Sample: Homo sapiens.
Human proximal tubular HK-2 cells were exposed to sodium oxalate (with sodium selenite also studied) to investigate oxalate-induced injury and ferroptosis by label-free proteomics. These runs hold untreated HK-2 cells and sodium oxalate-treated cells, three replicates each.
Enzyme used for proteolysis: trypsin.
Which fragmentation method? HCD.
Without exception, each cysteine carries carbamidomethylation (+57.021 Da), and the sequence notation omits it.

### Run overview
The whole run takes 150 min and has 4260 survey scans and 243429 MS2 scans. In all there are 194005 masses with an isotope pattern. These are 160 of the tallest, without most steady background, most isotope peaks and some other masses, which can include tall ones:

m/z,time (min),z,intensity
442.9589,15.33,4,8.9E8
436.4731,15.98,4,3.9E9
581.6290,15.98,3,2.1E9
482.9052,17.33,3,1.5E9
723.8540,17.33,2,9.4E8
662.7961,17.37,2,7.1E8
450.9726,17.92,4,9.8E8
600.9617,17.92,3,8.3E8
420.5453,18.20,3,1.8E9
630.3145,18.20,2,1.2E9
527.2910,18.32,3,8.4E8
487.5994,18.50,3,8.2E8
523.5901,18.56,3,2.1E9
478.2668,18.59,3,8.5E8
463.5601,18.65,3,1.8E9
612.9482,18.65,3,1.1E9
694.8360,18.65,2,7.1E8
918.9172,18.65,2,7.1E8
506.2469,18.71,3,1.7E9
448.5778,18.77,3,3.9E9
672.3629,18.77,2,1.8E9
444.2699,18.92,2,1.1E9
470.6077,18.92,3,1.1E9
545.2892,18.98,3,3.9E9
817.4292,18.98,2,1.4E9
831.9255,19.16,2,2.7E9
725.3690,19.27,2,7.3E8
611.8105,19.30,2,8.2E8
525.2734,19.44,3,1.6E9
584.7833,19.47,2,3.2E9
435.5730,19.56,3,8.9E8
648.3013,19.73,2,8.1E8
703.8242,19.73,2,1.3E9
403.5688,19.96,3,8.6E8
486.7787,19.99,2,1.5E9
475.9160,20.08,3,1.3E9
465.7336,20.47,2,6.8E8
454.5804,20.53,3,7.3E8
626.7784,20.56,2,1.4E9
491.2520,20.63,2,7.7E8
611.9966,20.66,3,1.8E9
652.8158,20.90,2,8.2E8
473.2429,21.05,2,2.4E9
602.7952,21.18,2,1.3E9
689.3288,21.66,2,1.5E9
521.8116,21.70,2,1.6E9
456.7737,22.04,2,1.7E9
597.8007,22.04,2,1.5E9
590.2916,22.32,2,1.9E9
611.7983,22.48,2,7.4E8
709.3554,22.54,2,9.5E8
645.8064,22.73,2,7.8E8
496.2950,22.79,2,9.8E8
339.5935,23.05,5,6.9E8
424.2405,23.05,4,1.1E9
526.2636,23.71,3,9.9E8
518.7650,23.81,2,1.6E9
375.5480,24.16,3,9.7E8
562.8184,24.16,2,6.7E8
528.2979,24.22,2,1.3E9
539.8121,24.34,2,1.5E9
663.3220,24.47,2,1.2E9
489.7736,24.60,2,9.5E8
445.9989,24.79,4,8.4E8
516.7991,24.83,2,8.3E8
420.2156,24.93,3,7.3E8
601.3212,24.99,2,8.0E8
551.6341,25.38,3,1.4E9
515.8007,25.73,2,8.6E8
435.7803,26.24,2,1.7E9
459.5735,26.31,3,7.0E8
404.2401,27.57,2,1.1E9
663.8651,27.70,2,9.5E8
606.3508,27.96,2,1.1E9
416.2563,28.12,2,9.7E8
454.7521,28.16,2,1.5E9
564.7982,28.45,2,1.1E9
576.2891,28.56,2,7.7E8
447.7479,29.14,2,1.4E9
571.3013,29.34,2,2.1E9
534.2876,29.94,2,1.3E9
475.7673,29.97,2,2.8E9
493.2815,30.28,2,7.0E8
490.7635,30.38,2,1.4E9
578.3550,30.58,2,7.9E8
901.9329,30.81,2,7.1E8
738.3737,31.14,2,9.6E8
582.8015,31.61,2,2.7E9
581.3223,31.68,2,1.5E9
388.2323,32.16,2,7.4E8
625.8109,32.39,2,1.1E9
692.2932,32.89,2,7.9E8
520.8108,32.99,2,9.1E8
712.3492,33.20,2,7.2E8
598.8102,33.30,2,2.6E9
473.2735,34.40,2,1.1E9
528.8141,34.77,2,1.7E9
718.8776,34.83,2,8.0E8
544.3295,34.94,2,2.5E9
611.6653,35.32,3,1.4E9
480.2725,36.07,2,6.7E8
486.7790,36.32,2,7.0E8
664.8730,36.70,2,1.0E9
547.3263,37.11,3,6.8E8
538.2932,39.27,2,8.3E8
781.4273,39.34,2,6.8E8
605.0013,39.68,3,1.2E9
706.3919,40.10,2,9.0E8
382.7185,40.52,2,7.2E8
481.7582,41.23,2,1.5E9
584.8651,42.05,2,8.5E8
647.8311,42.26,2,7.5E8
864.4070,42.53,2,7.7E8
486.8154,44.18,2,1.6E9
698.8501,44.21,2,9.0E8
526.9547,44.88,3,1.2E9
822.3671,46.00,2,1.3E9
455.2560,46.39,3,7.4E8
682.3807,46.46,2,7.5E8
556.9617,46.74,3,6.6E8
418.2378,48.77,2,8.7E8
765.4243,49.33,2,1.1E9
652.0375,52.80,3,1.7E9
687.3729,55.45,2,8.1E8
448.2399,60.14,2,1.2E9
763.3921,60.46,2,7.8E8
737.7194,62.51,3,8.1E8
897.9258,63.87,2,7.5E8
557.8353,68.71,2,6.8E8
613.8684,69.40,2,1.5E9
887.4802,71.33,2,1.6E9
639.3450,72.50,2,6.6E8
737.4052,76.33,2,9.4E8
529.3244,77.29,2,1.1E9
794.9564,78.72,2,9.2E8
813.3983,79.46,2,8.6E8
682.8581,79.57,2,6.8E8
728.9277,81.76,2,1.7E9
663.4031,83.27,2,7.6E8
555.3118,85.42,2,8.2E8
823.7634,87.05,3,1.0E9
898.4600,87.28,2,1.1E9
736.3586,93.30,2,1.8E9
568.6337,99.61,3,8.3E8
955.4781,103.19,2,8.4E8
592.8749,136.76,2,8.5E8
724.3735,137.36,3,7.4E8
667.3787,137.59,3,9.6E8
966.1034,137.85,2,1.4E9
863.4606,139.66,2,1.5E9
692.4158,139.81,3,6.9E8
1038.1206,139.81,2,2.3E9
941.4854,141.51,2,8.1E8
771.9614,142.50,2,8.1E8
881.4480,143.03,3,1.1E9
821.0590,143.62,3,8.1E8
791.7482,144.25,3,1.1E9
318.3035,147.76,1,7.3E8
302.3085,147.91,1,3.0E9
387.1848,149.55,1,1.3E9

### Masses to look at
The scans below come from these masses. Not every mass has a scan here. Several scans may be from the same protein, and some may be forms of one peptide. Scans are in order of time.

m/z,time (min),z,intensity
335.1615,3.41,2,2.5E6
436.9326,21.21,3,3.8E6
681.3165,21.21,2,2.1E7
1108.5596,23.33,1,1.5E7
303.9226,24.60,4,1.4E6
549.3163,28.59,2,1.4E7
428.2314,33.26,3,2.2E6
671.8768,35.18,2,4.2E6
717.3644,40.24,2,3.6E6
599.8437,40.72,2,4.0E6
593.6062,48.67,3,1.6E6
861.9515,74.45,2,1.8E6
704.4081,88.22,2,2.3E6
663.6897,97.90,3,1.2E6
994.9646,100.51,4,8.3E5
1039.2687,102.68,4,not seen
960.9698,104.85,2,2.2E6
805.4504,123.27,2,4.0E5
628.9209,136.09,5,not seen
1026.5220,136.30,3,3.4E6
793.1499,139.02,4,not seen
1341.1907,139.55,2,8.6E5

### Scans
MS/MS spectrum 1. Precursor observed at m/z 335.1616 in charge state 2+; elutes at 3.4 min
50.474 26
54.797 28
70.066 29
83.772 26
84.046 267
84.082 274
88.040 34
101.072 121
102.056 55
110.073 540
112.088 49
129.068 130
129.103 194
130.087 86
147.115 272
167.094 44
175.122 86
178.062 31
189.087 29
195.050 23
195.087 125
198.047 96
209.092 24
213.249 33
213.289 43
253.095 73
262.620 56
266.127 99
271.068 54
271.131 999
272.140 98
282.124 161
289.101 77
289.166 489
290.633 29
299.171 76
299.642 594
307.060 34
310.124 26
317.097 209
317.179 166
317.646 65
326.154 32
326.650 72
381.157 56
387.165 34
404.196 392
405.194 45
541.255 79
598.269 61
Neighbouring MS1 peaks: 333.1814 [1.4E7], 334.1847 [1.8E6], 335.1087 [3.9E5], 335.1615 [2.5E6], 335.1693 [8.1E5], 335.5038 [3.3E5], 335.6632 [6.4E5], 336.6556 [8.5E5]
Peptide call: AGHDGGR - 0.70 / something else - 0.30
Fragment ions: 175.122 -> y1 | 289.166 -> y3 | 404.196 -> y4 | 541.255 -> y5 | 271.131 -> y5(2+) | 598.269 -> y6 | 299.642 -> y6(2+) | 129.068 -> b2 | 266.127 -> b3 | 381.157 -> b4 | 272.140 -> y3-NH3 | 387.165 -> y4-NH3 | 262.620 -> y5-NH3(2+) | 290.633 -> y6-H2O(2+) | 101.072 -> a2 | 326.154 -> parent-H2O(2+) | 326.650 -> parent-NH3(2+) | 253.095 -> int(HD) | 88.040 -> imm. D | 110.073 -> imm. H | 112.088 -> imm. R-NH3

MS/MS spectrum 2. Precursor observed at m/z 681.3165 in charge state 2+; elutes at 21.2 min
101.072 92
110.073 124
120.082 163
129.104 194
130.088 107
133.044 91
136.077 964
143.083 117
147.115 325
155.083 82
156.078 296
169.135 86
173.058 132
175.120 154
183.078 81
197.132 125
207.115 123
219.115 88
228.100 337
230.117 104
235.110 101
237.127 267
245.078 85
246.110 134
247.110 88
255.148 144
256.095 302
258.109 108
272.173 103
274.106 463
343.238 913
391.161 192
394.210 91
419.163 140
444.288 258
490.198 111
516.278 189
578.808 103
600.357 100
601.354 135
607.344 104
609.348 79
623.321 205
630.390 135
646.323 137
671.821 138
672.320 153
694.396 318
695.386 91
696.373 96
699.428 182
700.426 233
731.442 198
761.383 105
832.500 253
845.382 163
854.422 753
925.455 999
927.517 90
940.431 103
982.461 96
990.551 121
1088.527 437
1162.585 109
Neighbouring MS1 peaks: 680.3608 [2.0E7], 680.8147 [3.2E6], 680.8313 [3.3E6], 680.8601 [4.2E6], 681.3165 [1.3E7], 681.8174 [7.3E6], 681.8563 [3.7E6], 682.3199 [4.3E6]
Peptide call: DGTYACSYTPVK - 0.99
From: Filamin-B (FLNB, O75369)
Fragment ions: 147.115 -> y1 | 343.238 -> y3 | 444.288 -> y4 | 694.396 -> y6 | 854.422 -> y7 | 925.455 -> y8 | 1088.527 -> y9 | 173.058 -> b2 | 274.106 -> b3 | 129.104 -> y1-H2O | 130.088 -> y1-NH3 | 256.095 -> b3-H2O | 419.163 -> b4-H2O | 490.198 -> b5-H2O | 246.110 -> a3 | 169.135 -> int(PV-CO) | 197.132 -> int(PV) | 207.115 -> int(YA-CO) | 235.110 -> int(YA) | 133.044 -> imm. C(cam) | 136.077 -> imm. Y

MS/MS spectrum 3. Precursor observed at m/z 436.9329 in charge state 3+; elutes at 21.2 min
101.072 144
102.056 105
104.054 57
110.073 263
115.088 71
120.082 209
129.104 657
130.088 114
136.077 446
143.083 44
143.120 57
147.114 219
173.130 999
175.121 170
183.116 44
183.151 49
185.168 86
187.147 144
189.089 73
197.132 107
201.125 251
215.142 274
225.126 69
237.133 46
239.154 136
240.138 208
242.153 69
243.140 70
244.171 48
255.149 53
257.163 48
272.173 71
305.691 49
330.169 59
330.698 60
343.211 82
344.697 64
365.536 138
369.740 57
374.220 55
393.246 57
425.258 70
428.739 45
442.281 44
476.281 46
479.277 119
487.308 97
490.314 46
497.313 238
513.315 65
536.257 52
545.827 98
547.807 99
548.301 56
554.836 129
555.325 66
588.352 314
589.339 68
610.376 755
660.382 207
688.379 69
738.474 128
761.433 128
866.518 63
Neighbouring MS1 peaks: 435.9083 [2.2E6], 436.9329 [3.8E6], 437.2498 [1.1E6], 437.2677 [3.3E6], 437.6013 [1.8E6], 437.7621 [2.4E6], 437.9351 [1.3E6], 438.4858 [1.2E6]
Peptide call: SLEIQKPAVAPR - 0.99
From: Protein PRRC2A (PRRC2A, P48634)
Fragment ions: 175.121 -> y1 | 272.173 -> y2 | 343.211 -> y3 | 442.281 -> y4 | 513.315 -> y5 | 257.163 -> y5(2+) | 610.376 -> y6 | 305.691 -> y6(2+) | 738.474 -> y7 | 369.740 -> y7(2+) | 866.518 -> y8 | 490.314 -> y9(2+) | 554.836 -> y10(2+) | 201.125 -> b2 | 330.169 -> b3 | 255.149 -> y2-NH3 | 425.258 -> y4-NH3 | 545.827 -> y10-H2O(2+) | 183.116 -> b2-H2O | 173.130 -> a2 | 242.153 -> int(AVA) | 101.072 -> imm. Q | 102.056 -> imm. E

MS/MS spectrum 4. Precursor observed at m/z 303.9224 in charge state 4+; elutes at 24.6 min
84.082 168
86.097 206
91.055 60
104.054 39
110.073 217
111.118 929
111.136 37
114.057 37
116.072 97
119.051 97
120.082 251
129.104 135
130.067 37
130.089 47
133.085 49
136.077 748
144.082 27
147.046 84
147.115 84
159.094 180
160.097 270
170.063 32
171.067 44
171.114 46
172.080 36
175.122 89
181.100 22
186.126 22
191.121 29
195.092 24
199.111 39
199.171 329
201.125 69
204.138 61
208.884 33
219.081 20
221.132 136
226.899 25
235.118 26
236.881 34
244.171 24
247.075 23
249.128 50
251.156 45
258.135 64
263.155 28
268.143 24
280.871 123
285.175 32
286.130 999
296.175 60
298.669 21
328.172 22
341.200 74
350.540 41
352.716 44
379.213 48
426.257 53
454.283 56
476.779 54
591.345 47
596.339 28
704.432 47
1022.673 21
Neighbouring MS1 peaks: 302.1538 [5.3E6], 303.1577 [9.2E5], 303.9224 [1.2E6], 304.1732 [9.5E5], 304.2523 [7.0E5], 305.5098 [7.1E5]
Peptide call: YPTFLHLHGK - 0.99
From: FACT complex subunit SSRP1 (SSRP1, Q08945)
Fragment ions: 147.115 -> y1 | 204.138 -> y2 | 341.200 -> y3 | 454.283 -> y4 | 591.345 -> y5 | 296.175 -> y5(2+) | 704.432 -> y6 | 352.716 -> y6(2+) | 426.257 -> y7(2+) | 476.779 -> y8(2+) | 350.540 -> y9(3+) | 263.155 -> y9(4+) | 129.104 -> y1-H2O | 130.089 -> y1-NH3 | 186.126 -> y2-H2O | 84.082 -> imm. K-NH3 | 86.097 -> imm. L/I | 110.073 -> imm. H | 120.082 -> imm. F | 136.077 -> imm. Y

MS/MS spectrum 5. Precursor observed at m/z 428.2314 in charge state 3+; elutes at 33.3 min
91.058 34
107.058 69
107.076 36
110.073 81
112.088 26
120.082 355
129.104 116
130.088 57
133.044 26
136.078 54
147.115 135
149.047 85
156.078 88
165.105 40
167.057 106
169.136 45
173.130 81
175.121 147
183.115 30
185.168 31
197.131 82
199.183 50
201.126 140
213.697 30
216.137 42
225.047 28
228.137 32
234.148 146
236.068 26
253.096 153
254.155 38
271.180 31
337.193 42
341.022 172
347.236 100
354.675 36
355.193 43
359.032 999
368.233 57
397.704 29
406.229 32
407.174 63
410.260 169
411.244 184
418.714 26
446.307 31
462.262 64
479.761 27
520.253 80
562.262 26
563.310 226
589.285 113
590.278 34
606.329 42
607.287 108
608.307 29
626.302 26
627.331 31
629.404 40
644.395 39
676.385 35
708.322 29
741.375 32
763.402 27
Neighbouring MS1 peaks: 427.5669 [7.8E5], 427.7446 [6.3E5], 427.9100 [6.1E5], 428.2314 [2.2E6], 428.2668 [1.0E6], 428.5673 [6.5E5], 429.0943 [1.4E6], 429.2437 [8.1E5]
Peptide call: DHPGISITDLSK - 0.99
From: FACT complex subunit SSRP1 (SSRP1, Q08945)
Fragment ions: 147.115 -> y1 | 234.148 -> y2 | 347.236 -> y3 | 462.262 -> y4 | 563.310 -> y5 | 676.385 -> y6 | 253.096 -> b2 | 407.174 -> b4 | 520.253 -> b5 | 607.287 -> b6 | 129.104 -> y1-H2O | 130.088 -> y1-NH3 | 216.137 -> y2-H2O | 589.285 -> b6-H2O | 110.073 -> imm. H

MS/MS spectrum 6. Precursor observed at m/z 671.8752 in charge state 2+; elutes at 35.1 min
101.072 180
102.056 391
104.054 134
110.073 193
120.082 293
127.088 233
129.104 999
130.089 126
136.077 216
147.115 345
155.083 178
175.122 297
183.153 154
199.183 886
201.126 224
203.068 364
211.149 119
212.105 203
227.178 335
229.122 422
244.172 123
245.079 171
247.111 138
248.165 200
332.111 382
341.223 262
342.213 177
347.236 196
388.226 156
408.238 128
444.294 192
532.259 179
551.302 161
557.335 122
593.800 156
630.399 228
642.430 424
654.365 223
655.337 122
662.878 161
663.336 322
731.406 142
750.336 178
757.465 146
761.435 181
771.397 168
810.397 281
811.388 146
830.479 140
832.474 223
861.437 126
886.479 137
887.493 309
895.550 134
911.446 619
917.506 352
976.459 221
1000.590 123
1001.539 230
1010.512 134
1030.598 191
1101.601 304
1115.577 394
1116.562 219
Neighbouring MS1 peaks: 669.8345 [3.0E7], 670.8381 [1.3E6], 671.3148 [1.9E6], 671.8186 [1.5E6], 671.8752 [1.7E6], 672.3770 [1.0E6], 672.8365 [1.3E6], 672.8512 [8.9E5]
Peptide call: GPGTLSVTIEGPSK - 0.90
From: Filamin-B (FLNB, O75369)
Fragment ions: 147.115 -> y1 | 388.226 -> y4 | 731.406 -> y7 | 830.479 -> y8 | 917.506 -> y9 | 1030.598 -> y10 | 155.083 -> b2 | 212.105 -> b3 | 129.104 -> y1-H2O | 130.089 -> y1-NH3 | 408.238 -> b5-H2O | 127.088 -> a2 | 662.878 -> parent-H2O(2+) | 102.056 -> imm. E
Probably co-isolated: LLNDEDPVVVTK, 2+, precursor 671.37. Ions: 227.178 -> b2 | 248.165 -> y2 | 341.223 -> b3 | 347.236 -> y3 | 642.430 -> y6 | 1115.577 -> y10

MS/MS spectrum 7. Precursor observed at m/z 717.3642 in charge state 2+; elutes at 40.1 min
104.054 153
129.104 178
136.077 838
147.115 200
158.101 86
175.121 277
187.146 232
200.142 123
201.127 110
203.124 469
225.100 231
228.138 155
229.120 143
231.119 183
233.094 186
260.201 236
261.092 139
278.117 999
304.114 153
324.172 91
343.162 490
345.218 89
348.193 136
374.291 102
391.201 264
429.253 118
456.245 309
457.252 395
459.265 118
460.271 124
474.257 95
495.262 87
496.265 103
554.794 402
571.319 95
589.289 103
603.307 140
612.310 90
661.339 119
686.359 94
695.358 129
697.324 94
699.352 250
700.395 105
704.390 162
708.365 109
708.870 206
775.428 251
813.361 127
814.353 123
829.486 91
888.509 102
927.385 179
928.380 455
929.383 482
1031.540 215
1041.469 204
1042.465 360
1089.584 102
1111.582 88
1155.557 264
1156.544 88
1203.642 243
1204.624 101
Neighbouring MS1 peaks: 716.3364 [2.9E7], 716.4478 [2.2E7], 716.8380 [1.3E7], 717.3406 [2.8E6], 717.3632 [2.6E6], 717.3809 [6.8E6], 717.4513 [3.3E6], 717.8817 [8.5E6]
Peptide call: unidentified

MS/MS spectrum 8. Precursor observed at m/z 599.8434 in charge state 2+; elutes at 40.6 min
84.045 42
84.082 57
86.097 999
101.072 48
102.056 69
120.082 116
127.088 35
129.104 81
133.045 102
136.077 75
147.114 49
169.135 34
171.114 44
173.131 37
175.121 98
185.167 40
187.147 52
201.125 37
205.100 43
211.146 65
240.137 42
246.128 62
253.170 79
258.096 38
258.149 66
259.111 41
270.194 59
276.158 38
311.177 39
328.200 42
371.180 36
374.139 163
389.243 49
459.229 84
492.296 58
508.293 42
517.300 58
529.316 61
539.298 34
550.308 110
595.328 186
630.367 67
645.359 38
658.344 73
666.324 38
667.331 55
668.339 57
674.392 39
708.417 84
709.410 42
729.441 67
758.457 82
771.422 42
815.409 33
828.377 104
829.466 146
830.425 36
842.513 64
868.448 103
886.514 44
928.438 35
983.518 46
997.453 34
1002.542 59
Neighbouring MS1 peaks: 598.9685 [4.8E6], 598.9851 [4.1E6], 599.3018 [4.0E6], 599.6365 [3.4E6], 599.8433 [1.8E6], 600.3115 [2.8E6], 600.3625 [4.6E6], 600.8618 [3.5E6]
Peptide call: VPCLVTPVTGR - 0.85 / something else - 0.15
From: Filamin-B (FLNB, O75369)
Fragment ions: 175.121 -> y1 | 529.316 -> y5 | 630.367 -> y6 | 729.441 -> y7 | 842.513 -> y8 | 1002.542 -> y9 | 550.308 -> y10(2+) | 169.135 -> a2 | 240.137 -> int(VTG-H2O) | 258.149 -> int(VTG) | 371.180 -> int(PCL) | 86.097 -> imm. L/I | 133.045 -> imm. C(cam)

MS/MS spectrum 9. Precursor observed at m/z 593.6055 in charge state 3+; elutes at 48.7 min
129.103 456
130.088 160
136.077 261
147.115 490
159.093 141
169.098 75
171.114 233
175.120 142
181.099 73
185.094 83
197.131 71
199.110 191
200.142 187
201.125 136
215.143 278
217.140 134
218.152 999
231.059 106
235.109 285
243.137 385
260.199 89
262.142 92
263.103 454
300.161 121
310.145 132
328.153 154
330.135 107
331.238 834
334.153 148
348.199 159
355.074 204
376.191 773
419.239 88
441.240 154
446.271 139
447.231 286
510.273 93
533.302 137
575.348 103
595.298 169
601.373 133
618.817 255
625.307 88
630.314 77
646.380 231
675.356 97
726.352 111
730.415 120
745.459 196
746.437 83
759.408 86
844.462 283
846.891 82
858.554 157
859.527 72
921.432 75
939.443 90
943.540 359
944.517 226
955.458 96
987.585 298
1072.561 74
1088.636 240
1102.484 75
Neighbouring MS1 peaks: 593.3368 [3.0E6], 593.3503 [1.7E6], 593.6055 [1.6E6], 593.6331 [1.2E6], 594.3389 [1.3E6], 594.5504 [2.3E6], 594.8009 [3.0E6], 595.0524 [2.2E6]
Peptide call: DFEWVYTDQPHADR - 0.55 / something else - 0.45
From: Sphingolipid delta(4)-desaturase DES1 (DEGS1, O15121), if the peptide is right
Fragment ions: 175.120 -> y1 | 181.099 -> y3(2+) | 595.298 -> y5 | 939.443 -> y8 | 1102.484 -> y9 | 263.103 -> b2 | 921.432 -> y8-H2O | 235.109 -> a2 | 136.077 -> imm. Y | 159.093 -> imm. W

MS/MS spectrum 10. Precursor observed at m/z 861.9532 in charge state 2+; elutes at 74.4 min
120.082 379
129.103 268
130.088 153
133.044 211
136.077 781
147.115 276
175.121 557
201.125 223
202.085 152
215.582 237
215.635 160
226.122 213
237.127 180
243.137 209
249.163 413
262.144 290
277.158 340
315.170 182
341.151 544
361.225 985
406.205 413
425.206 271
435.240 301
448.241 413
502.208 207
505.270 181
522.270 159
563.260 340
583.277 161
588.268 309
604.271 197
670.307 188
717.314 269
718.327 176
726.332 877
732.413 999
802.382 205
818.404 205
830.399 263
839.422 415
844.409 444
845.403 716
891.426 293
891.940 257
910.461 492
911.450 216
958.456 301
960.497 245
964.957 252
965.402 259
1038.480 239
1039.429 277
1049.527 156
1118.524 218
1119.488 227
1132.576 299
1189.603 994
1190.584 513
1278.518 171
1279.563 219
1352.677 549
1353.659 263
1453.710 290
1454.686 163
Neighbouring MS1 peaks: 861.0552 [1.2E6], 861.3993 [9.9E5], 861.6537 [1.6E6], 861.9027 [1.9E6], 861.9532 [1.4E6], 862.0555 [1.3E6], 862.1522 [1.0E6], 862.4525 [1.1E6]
Peptide call: IGVTYGGDDIPLSPYR - 0.99
From: Filamin-B (FLNB, O75369)
Fragment ions: 175.121 -> y1 | 435.240 -> y3 | 522.270 -> y4 | 732.413 -> y6 | 1132.576 -> y10 | 1189.603 -> y11 | 1453.710 -> y13 | 136.077 -> imm. Y

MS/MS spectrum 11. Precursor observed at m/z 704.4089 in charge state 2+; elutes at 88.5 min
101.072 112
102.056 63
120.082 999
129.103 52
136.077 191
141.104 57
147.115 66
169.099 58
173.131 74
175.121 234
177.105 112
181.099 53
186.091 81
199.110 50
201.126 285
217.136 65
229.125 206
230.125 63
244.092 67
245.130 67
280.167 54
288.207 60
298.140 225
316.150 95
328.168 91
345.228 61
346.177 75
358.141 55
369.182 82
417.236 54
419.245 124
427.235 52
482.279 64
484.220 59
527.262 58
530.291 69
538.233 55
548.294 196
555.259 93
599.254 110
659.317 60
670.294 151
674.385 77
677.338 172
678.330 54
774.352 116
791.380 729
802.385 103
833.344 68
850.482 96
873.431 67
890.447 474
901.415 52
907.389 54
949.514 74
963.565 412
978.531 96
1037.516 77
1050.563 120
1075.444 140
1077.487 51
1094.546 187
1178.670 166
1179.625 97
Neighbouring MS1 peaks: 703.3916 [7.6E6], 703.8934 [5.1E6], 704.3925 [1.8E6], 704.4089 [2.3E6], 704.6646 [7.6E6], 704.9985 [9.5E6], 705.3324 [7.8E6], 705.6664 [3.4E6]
Peptide call: FPTVPGVYIVSTK - 0.45 / something else - 0.55
From: Filamin-B (FLNB, O75369), if the peptide is right
Fragment ions: 147.115 -> y1 | 963.565 -> y9 | 482.279 -> y9(2+) | 245.130 -> b2 | 346.177 -> b3 | 129.103 -> y1-H2O | 417.236 -> y4-NH3 | 328.168 -> b3-H2O | 427.235 -> b4-H2O | 217.136 -> a2 | 120.082 -> imm. F | 136.077 -> imm. Y

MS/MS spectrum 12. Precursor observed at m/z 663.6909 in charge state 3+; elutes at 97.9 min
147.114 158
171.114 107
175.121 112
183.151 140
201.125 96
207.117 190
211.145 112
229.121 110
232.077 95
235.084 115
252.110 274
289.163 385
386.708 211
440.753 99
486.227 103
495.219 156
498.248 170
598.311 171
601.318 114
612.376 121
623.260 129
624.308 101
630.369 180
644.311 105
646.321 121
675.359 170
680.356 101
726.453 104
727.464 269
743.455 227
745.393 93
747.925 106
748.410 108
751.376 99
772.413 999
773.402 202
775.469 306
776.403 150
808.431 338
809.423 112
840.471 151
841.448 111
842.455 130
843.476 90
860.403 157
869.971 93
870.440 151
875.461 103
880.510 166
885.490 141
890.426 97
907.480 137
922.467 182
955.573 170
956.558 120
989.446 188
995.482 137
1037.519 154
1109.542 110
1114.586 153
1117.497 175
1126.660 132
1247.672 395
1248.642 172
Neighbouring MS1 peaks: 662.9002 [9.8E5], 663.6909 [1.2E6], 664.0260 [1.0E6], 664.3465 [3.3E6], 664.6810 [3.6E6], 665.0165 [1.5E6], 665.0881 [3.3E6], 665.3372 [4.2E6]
Peptide call: NHQDPLAVAYHLIIDNR - 0.99
From: 5'-AMP-activated protein kinase catalytic subunit alpha-1 (PRKAA1, Q13131)
Fragment ions: 175.121 -> y1 | 289.163 -> y2 | 630.369 -> y5 | 743.455 -> y6 | 880.510 -> y7 | 440.753 -> y7(2+) | 1114.586 -> y9 | 747.925 -> y13(2+) | 252.110 -> b2 | 1109.542 -> b10 | 680.356 -> b12(2+) | 235.084 -> b2-NH3

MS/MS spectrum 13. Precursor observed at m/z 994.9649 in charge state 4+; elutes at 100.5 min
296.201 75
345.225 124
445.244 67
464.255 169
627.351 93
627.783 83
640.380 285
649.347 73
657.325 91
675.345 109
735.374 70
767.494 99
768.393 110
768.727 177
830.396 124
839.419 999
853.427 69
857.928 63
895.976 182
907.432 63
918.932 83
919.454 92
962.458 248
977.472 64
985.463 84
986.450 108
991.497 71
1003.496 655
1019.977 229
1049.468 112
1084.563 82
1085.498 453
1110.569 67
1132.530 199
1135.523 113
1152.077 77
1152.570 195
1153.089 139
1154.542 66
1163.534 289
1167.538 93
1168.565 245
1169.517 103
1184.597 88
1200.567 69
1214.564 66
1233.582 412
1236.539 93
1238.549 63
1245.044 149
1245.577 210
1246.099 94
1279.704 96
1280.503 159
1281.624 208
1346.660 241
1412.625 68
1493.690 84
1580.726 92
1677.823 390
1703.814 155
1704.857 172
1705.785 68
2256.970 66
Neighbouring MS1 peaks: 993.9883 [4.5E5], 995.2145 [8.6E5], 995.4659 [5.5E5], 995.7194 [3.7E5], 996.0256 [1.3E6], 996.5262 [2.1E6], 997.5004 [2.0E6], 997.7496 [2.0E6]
Peptide call: LSGNMFSTGSGNTYAYGVMDSGYRPNLSPEEAYDLGR - 0.60 / something else - 0.40
From: Proteasome subunit beta type-8 (PSMB8, P28062), if the peptide is right
Fragment ions: 345.225 -> y3 | 918.932 -> y16(2+) | 962.458 -> y17(2+) | 1019.977 -> y18(2+) | 1085.498 -> y19(2+) | 1163.534 -> y21(2+) | 830.396 -> y22(3+) | 1412.625 -> y25(2+) | 1154.542 -> y21-H2O(2+) | 1236.539 -> b13-H2O

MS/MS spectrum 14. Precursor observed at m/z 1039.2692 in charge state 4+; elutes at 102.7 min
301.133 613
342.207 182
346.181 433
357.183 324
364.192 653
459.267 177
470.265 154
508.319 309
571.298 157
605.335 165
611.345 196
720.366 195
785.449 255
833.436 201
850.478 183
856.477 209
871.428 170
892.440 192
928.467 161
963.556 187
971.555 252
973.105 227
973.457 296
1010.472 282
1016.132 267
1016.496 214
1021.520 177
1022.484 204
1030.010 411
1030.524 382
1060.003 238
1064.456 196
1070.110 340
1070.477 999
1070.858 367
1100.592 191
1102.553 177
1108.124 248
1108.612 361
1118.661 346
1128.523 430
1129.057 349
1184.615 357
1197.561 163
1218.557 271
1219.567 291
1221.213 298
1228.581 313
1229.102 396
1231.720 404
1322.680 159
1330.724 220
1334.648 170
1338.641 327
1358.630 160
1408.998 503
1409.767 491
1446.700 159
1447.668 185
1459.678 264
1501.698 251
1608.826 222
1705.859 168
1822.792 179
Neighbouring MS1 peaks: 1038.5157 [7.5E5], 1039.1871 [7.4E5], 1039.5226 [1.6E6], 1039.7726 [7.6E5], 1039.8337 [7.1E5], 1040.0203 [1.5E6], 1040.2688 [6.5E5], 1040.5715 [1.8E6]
Peptide call: VYTLQDLLYQSDCVSLHCNLNEHNHHLINDFTIK - 0.90
From: C-terminal-binding protein 2 (CTBP2, P56545)
Fragment ions: 508.319 -> y4 | 850.478 -> y7 | 963.556 -> y8 | 1100.592 -> y9 | 1060.003 -> y17(2+) | 1128.523 -> y18(2+) | 1228.581 -> y20(2+) | 364.192 -> b3 | 605.335 -> b5 | 720.366 -> b6 | 833.436 -> b7 | 973.105 -> b24(3+) | 346.181 -> b3-H2O | 459.267 -> b4-H2O

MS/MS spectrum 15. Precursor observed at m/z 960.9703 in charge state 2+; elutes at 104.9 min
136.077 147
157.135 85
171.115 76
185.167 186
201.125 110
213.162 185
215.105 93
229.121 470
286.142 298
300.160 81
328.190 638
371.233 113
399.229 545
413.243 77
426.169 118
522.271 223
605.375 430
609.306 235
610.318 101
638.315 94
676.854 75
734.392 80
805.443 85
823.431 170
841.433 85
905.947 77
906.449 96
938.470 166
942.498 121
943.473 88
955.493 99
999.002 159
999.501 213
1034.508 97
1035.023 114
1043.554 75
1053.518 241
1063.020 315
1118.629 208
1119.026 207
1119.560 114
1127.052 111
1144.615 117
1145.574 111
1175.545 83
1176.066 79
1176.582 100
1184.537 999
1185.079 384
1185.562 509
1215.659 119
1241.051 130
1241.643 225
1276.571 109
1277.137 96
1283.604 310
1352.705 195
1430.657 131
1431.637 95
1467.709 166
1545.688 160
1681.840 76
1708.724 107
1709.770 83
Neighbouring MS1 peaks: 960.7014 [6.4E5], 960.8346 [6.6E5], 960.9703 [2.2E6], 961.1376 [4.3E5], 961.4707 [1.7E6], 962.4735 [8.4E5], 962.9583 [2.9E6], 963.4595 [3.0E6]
Peptide call: VLYDFVMDDTISPYSR - 0.99
From: Sphingolipid delta(4)-desaturase DES1 (DEGS1, O15121)
Fragment ions: 522.271 -> y4 | 609.306 -> y5 | 823.431 -> y7 | 938.470 -> y8 | 1184.537 -> y10 | 1283.604 -> y11 | 1430.657 -> y12 | 1545.688 -> y13 | 1708.724 -> y14 | 213.162 -> b2 | 638.315 -> b5 | 185.167 -> a2 | 399.229 -> int(TISP) | 426.169 -> int(YDF) | 136.077 -> imm. Y

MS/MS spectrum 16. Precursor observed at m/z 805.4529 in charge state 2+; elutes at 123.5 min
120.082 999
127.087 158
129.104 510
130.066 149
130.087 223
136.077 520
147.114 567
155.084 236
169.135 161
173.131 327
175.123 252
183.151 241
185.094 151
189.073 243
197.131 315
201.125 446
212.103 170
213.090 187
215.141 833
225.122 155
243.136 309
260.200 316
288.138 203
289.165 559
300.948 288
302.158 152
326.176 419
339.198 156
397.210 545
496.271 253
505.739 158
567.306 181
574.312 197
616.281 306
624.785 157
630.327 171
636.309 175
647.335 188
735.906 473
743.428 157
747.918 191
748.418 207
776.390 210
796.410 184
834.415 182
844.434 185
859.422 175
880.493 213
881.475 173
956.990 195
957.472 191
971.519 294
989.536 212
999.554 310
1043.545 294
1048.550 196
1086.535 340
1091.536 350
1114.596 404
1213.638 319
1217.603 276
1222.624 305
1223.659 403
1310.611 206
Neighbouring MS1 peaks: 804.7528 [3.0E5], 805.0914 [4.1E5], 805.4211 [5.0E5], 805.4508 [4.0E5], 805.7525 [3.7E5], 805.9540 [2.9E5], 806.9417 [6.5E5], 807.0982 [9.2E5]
Against scan 12, the neutral mass is about 379.16 Da lighter. The peaks in common include that scan's y2, y7, y9 and y13(2+).
Peptide call: DPLAVAYHLIIDNR - 0.99
From: 5'-AMP-activated protein kinase catalytic subunit alpha-1 (PRKAA1, Q13131)
Fragment ions: 289.165 -> y2 | 743.428 -> y6 | 880.493 -> y7 | 1043.545 -> y8 | 1114.596 -> y9 | 1213.638 -> y10 | 747.918 -> y13(2+) | 213.090 -> b2 | 326.176 -> b3 | 397.210 -> b4 | 496.271 -> b5 | 567.306 -> b6 | 185.094 -> a2 | 136.077 -> imm. Y | 748.418 -> y13(2+) M+1

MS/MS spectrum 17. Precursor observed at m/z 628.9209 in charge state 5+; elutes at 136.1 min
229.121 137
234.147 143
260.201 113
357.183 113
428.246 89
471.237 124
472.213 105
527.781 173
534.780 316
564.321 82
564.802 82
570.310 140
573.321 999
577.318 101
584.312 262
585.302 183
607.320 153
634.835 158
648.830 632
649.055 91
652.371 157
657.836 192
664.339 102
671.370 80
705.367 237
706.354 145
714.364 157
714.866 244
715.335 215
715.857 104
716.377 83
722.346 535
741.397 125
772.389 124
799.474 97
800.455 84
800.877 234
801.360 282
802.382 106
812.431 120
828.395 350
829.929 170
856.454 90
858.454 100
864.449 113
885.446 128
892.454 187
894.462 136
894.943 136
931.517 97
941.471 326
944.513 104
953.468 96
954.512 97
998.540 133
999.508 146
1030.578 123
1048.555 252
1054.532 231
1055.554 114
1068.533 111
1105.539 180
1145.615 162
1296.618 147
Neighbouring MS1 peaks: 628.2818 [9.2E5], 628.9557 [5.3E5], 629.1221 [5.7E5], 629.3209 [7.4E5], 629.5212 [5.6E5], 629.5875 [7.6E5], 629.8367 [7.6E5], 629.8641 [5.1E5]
Peptide call: EPLPHLHFDVELLGDCDVIINELCHR - 0.90
From: NAD-dependent protein deacetylase sirtuin-1 (SIRT1, Q96EB6)
Fragment ions: 472.213 -> y3 | 585.302 -> y4 | 828.395 -> y6 | 941.471 -> y7 | 471.237 -> y7(2+) | 1054.532 -> y8 | 527.781 -> y8(2+) | 577.318 -> y9(2+) | 634.835 -> y10(2+) | 800.877 -> y13(2+) | 657.836 -> b11(2+) | 714.364 -> b12(2+) | 1068.533 -> b9-H2O | 534.780 -> b9-H2O(2+) | 584.312 -> b10-H2O(2+) | 1296.618 -> b11-H2O | 648.830 -> b11-H2O(2+) | 705.367 -> b12-H2O(2+) | 714.866 -> b12(2+) M+1
Probably co-isolated: LGADVTAVEFLGHVGGVGIDMEISK, 4+, precursor 629.34. Ions: 234.147 -> y2 | 357.183 -> b4 | 607.320 -> y5 | 722.346 -> y6 | 856.454 -> b9 | 892.454 -> y8

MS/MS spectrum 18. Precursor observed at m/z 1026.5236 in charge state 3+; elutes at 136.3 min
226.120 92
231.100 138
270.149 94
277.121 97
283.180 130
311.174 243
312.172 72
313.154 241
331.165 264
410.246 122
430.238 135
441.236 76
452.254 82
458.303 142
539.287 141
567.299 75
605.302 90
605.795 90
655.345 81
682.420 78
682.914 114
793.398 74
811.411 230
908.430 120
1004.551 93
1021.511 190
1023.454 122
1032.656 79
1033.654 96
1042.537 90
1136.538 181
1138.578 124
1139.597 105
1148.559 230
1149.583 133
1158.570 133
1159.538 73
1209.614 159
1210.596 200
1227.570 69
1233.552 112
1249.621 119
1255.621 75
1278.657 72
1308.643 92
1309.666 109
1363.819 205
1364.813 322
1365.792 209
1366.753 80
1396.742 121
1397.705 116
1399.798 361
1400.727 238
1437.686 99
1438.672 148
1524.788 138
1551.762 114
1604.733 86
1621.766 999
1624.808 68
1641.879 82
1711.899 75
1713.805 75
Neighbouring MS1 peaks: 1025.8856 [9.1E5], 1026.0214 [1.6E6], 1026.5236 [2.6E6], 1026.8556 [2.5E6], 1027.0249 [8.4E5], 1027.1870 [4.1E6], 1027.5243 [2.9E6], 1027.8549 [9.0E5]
Peptide call: EFFVTSAPWSVIDQQAIHPELN(deam)GATYR - 0.40 / something else - 0.60
From: C-terminal-binding protein 2 (CTBP2, P56545), if the peptide is right
Fragment ions: 567.299 -> y5 | 1021.511 -> y9 | 1158.570 -> y10 | 1713.805 -> y15 | 1148.559 -> y20(2+) | 277.121 -> b2 | 1139.597 -> y20-H2O(2+)

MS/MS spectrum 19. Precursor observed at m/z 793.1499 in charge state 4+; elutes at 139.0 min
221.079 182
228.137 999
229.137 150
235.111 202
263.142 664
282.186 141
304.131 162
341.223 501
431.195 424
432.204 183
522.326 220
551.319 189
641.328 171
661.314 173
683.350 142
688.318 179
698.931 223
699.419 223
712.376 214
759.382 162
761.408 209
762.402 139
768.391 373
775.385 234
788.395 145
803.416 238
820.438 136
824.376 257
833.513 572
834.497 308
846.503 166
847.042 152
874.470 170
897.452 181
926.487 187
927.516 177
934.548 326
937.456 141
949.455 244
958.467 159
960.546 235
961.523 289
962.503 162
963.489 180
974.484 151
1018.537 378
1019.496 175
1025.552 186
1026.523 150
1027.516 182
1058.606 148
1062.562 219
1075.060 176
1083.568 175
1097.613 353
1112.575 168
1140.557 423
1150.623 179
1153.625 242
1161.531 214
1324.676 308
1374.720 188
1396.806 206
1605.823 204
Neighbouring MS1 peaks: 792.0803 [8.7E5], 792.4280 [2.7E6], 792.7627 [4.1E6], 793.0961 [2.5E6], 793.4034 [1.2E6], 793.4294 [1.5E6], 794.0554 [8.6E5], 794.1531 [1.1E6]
Peptide call: SQAFLEMASEEAAVTMVNYYTPITPHLR - 0.60 / something else - 0.40
From: Polypyrimidine tract-binding protein 3 (PTBP3, O95758), if the peptide is right
Fragment ions: 934.548 -> y8 | 1097.613 -> y9 | 1374.720 -> y11 | 788.395 -> y21(3+)

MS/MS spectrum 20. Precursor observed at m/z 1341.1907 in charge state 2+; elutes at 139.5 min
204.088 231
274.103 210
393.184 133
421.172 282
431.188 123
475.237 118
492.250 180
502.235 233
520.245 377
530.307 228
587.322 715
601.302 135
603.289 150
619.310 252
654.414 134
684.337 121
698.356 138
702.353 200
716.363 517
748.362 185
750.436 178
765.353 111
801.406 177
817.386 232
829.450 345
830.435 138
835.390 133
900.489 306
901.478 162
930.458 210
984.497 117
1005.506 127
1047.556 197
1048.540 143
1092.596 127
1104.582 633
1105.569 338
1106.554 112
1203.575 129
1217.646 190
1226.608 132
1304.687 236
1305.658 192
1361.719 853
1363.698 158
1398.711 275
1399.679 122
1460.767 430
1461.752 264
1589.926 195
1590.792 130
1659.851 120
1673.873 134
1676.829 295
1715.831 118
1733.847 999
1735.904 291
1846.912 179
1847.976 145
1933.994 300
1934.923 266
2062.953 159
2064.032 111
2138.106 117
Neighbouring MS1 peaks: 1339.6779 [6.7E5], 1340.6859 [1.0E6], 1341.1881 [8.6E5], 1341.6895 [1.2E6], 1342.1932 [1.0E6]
Peptide call: SADFVVESIGSEVGSLGFAIEGPSQAK - 0.99
From: Filamin-B (FLNB, O75369)
Fragment ions: 530.307 -> y5 | 587.322 -> y6 | 716.363 -> y7 | 829.450 -> y8 | 900.489 -> y9 | 1047.556 -> y10 | 1104.582 -> y11 | 1217.646 -> y12 | 1304.687 -> y13 | 1361.719 -> y14 | 1460.767 -> y15 | 1676.829 -> y17 | 1733.847 -> y18 | 1933.994 -> y20 | 274.103 -> b3 | 421.172 -> b4 | 520.245 -> b5 | 619.310 -> b6 | 748.362 -> b7 | 835.390 -> b8 | 1005.506 -> b10 | 698.356 -> y7-H2O | 1659.851 -> y17-NH3 | 830.435 -> y17-NH3(2+) | 1715.831 -> y18-H2O | 502.235 -> b5-H2O | 601.302 -> b6-H2O | 817.386 -> b8-H2O | 930.458 -> b9-H2O | 1203.575 -> b12-H2O | 492.250 -> a5

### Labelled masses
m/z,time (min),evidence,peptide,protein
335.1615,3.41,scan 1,AGHDGGR (uncertain),-
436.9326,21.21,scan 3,SLEIQKPAVAPR,PRRC2A
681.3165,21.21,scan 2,DGTYACSYTPVK,FLNB
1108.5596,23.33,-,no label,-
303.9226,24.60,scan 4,YPTFLHLHGK,SSRP1
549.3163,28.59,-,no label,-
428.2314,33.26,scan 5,DHPGISITDLSK,SSRP1
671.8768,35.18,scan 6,GPGTLSVTIEGPSK,FLNB
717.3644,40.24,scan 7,no label,-
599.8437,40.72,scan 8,VPCLVTPVTGR,FLNB
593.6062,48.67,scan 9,DFEWVYTDQPHADR (uncertain),"DEGS1, if the peptide is right"
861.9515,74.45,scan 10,IGVTYGGDDIPLSPYR,FLNB
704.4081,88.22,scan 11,FPTVPGVYIVSTK (only a guess),"FLNB, if the peptide is right"
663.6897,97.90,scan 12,NHQDPLAVAYHLIIDNR,PRKAA1
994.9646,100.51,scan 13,LSGNMFSTGSGNTYAYGVMDSGYRPNLSPEEAYDLGR (uncertain),"PSMB8, if the peptide is right"
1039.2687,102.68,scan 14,VYTLQDLLYQSDCVSLHCNLNEHNHHLINDFTIK,CTBP2
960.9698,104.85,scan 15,VLYDFVMDDTISPYSR,DEGS1
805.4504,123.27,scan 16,DPLAVAYHLIIDNR,PRKAA1
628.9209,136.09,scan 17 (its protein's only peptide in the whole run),EPLPHLHFDVELLGDCDVIINELCHR,SIRT1 (rests on one peptide)
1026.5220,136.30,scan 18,EFFVTSAPWSVIDQQAIHPELN(deam)GATYR (only a guess),"CTBP2, if the peptide is right"
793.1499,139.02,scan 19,SQAFLEMASEEAAVTMVNYYTPITPHLR (uncertain),"PTBP3, if the peptide is right"
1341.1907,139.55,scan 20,SADFVVESIGSEVGSLGFAIEGPSQAK,FLNB

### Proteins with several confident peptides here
- Scans 2, 6, 8, 10 and 20: 5 peptides of Filamin-B (FLNB, O75369). These scans cover residues 567-593, 701-712, 989-999, 1590-1605 and 2413-2426 of its 2602 residues. Scan 11 may belong here too.
- Scans 4 and 5: 2 peptides of FACT complex subunit SSRP1 (SSRP1, Q08945). These scans cover residues 219-228 and 568-579 of its 709 residues.
- Scans 12 and 16: 2 peptides of 5'-AMP-activated protein kinase catalytic subunit alpha-1 (PRKAA1, Q13131). These scans cover residues 326-342 of its 559 residues.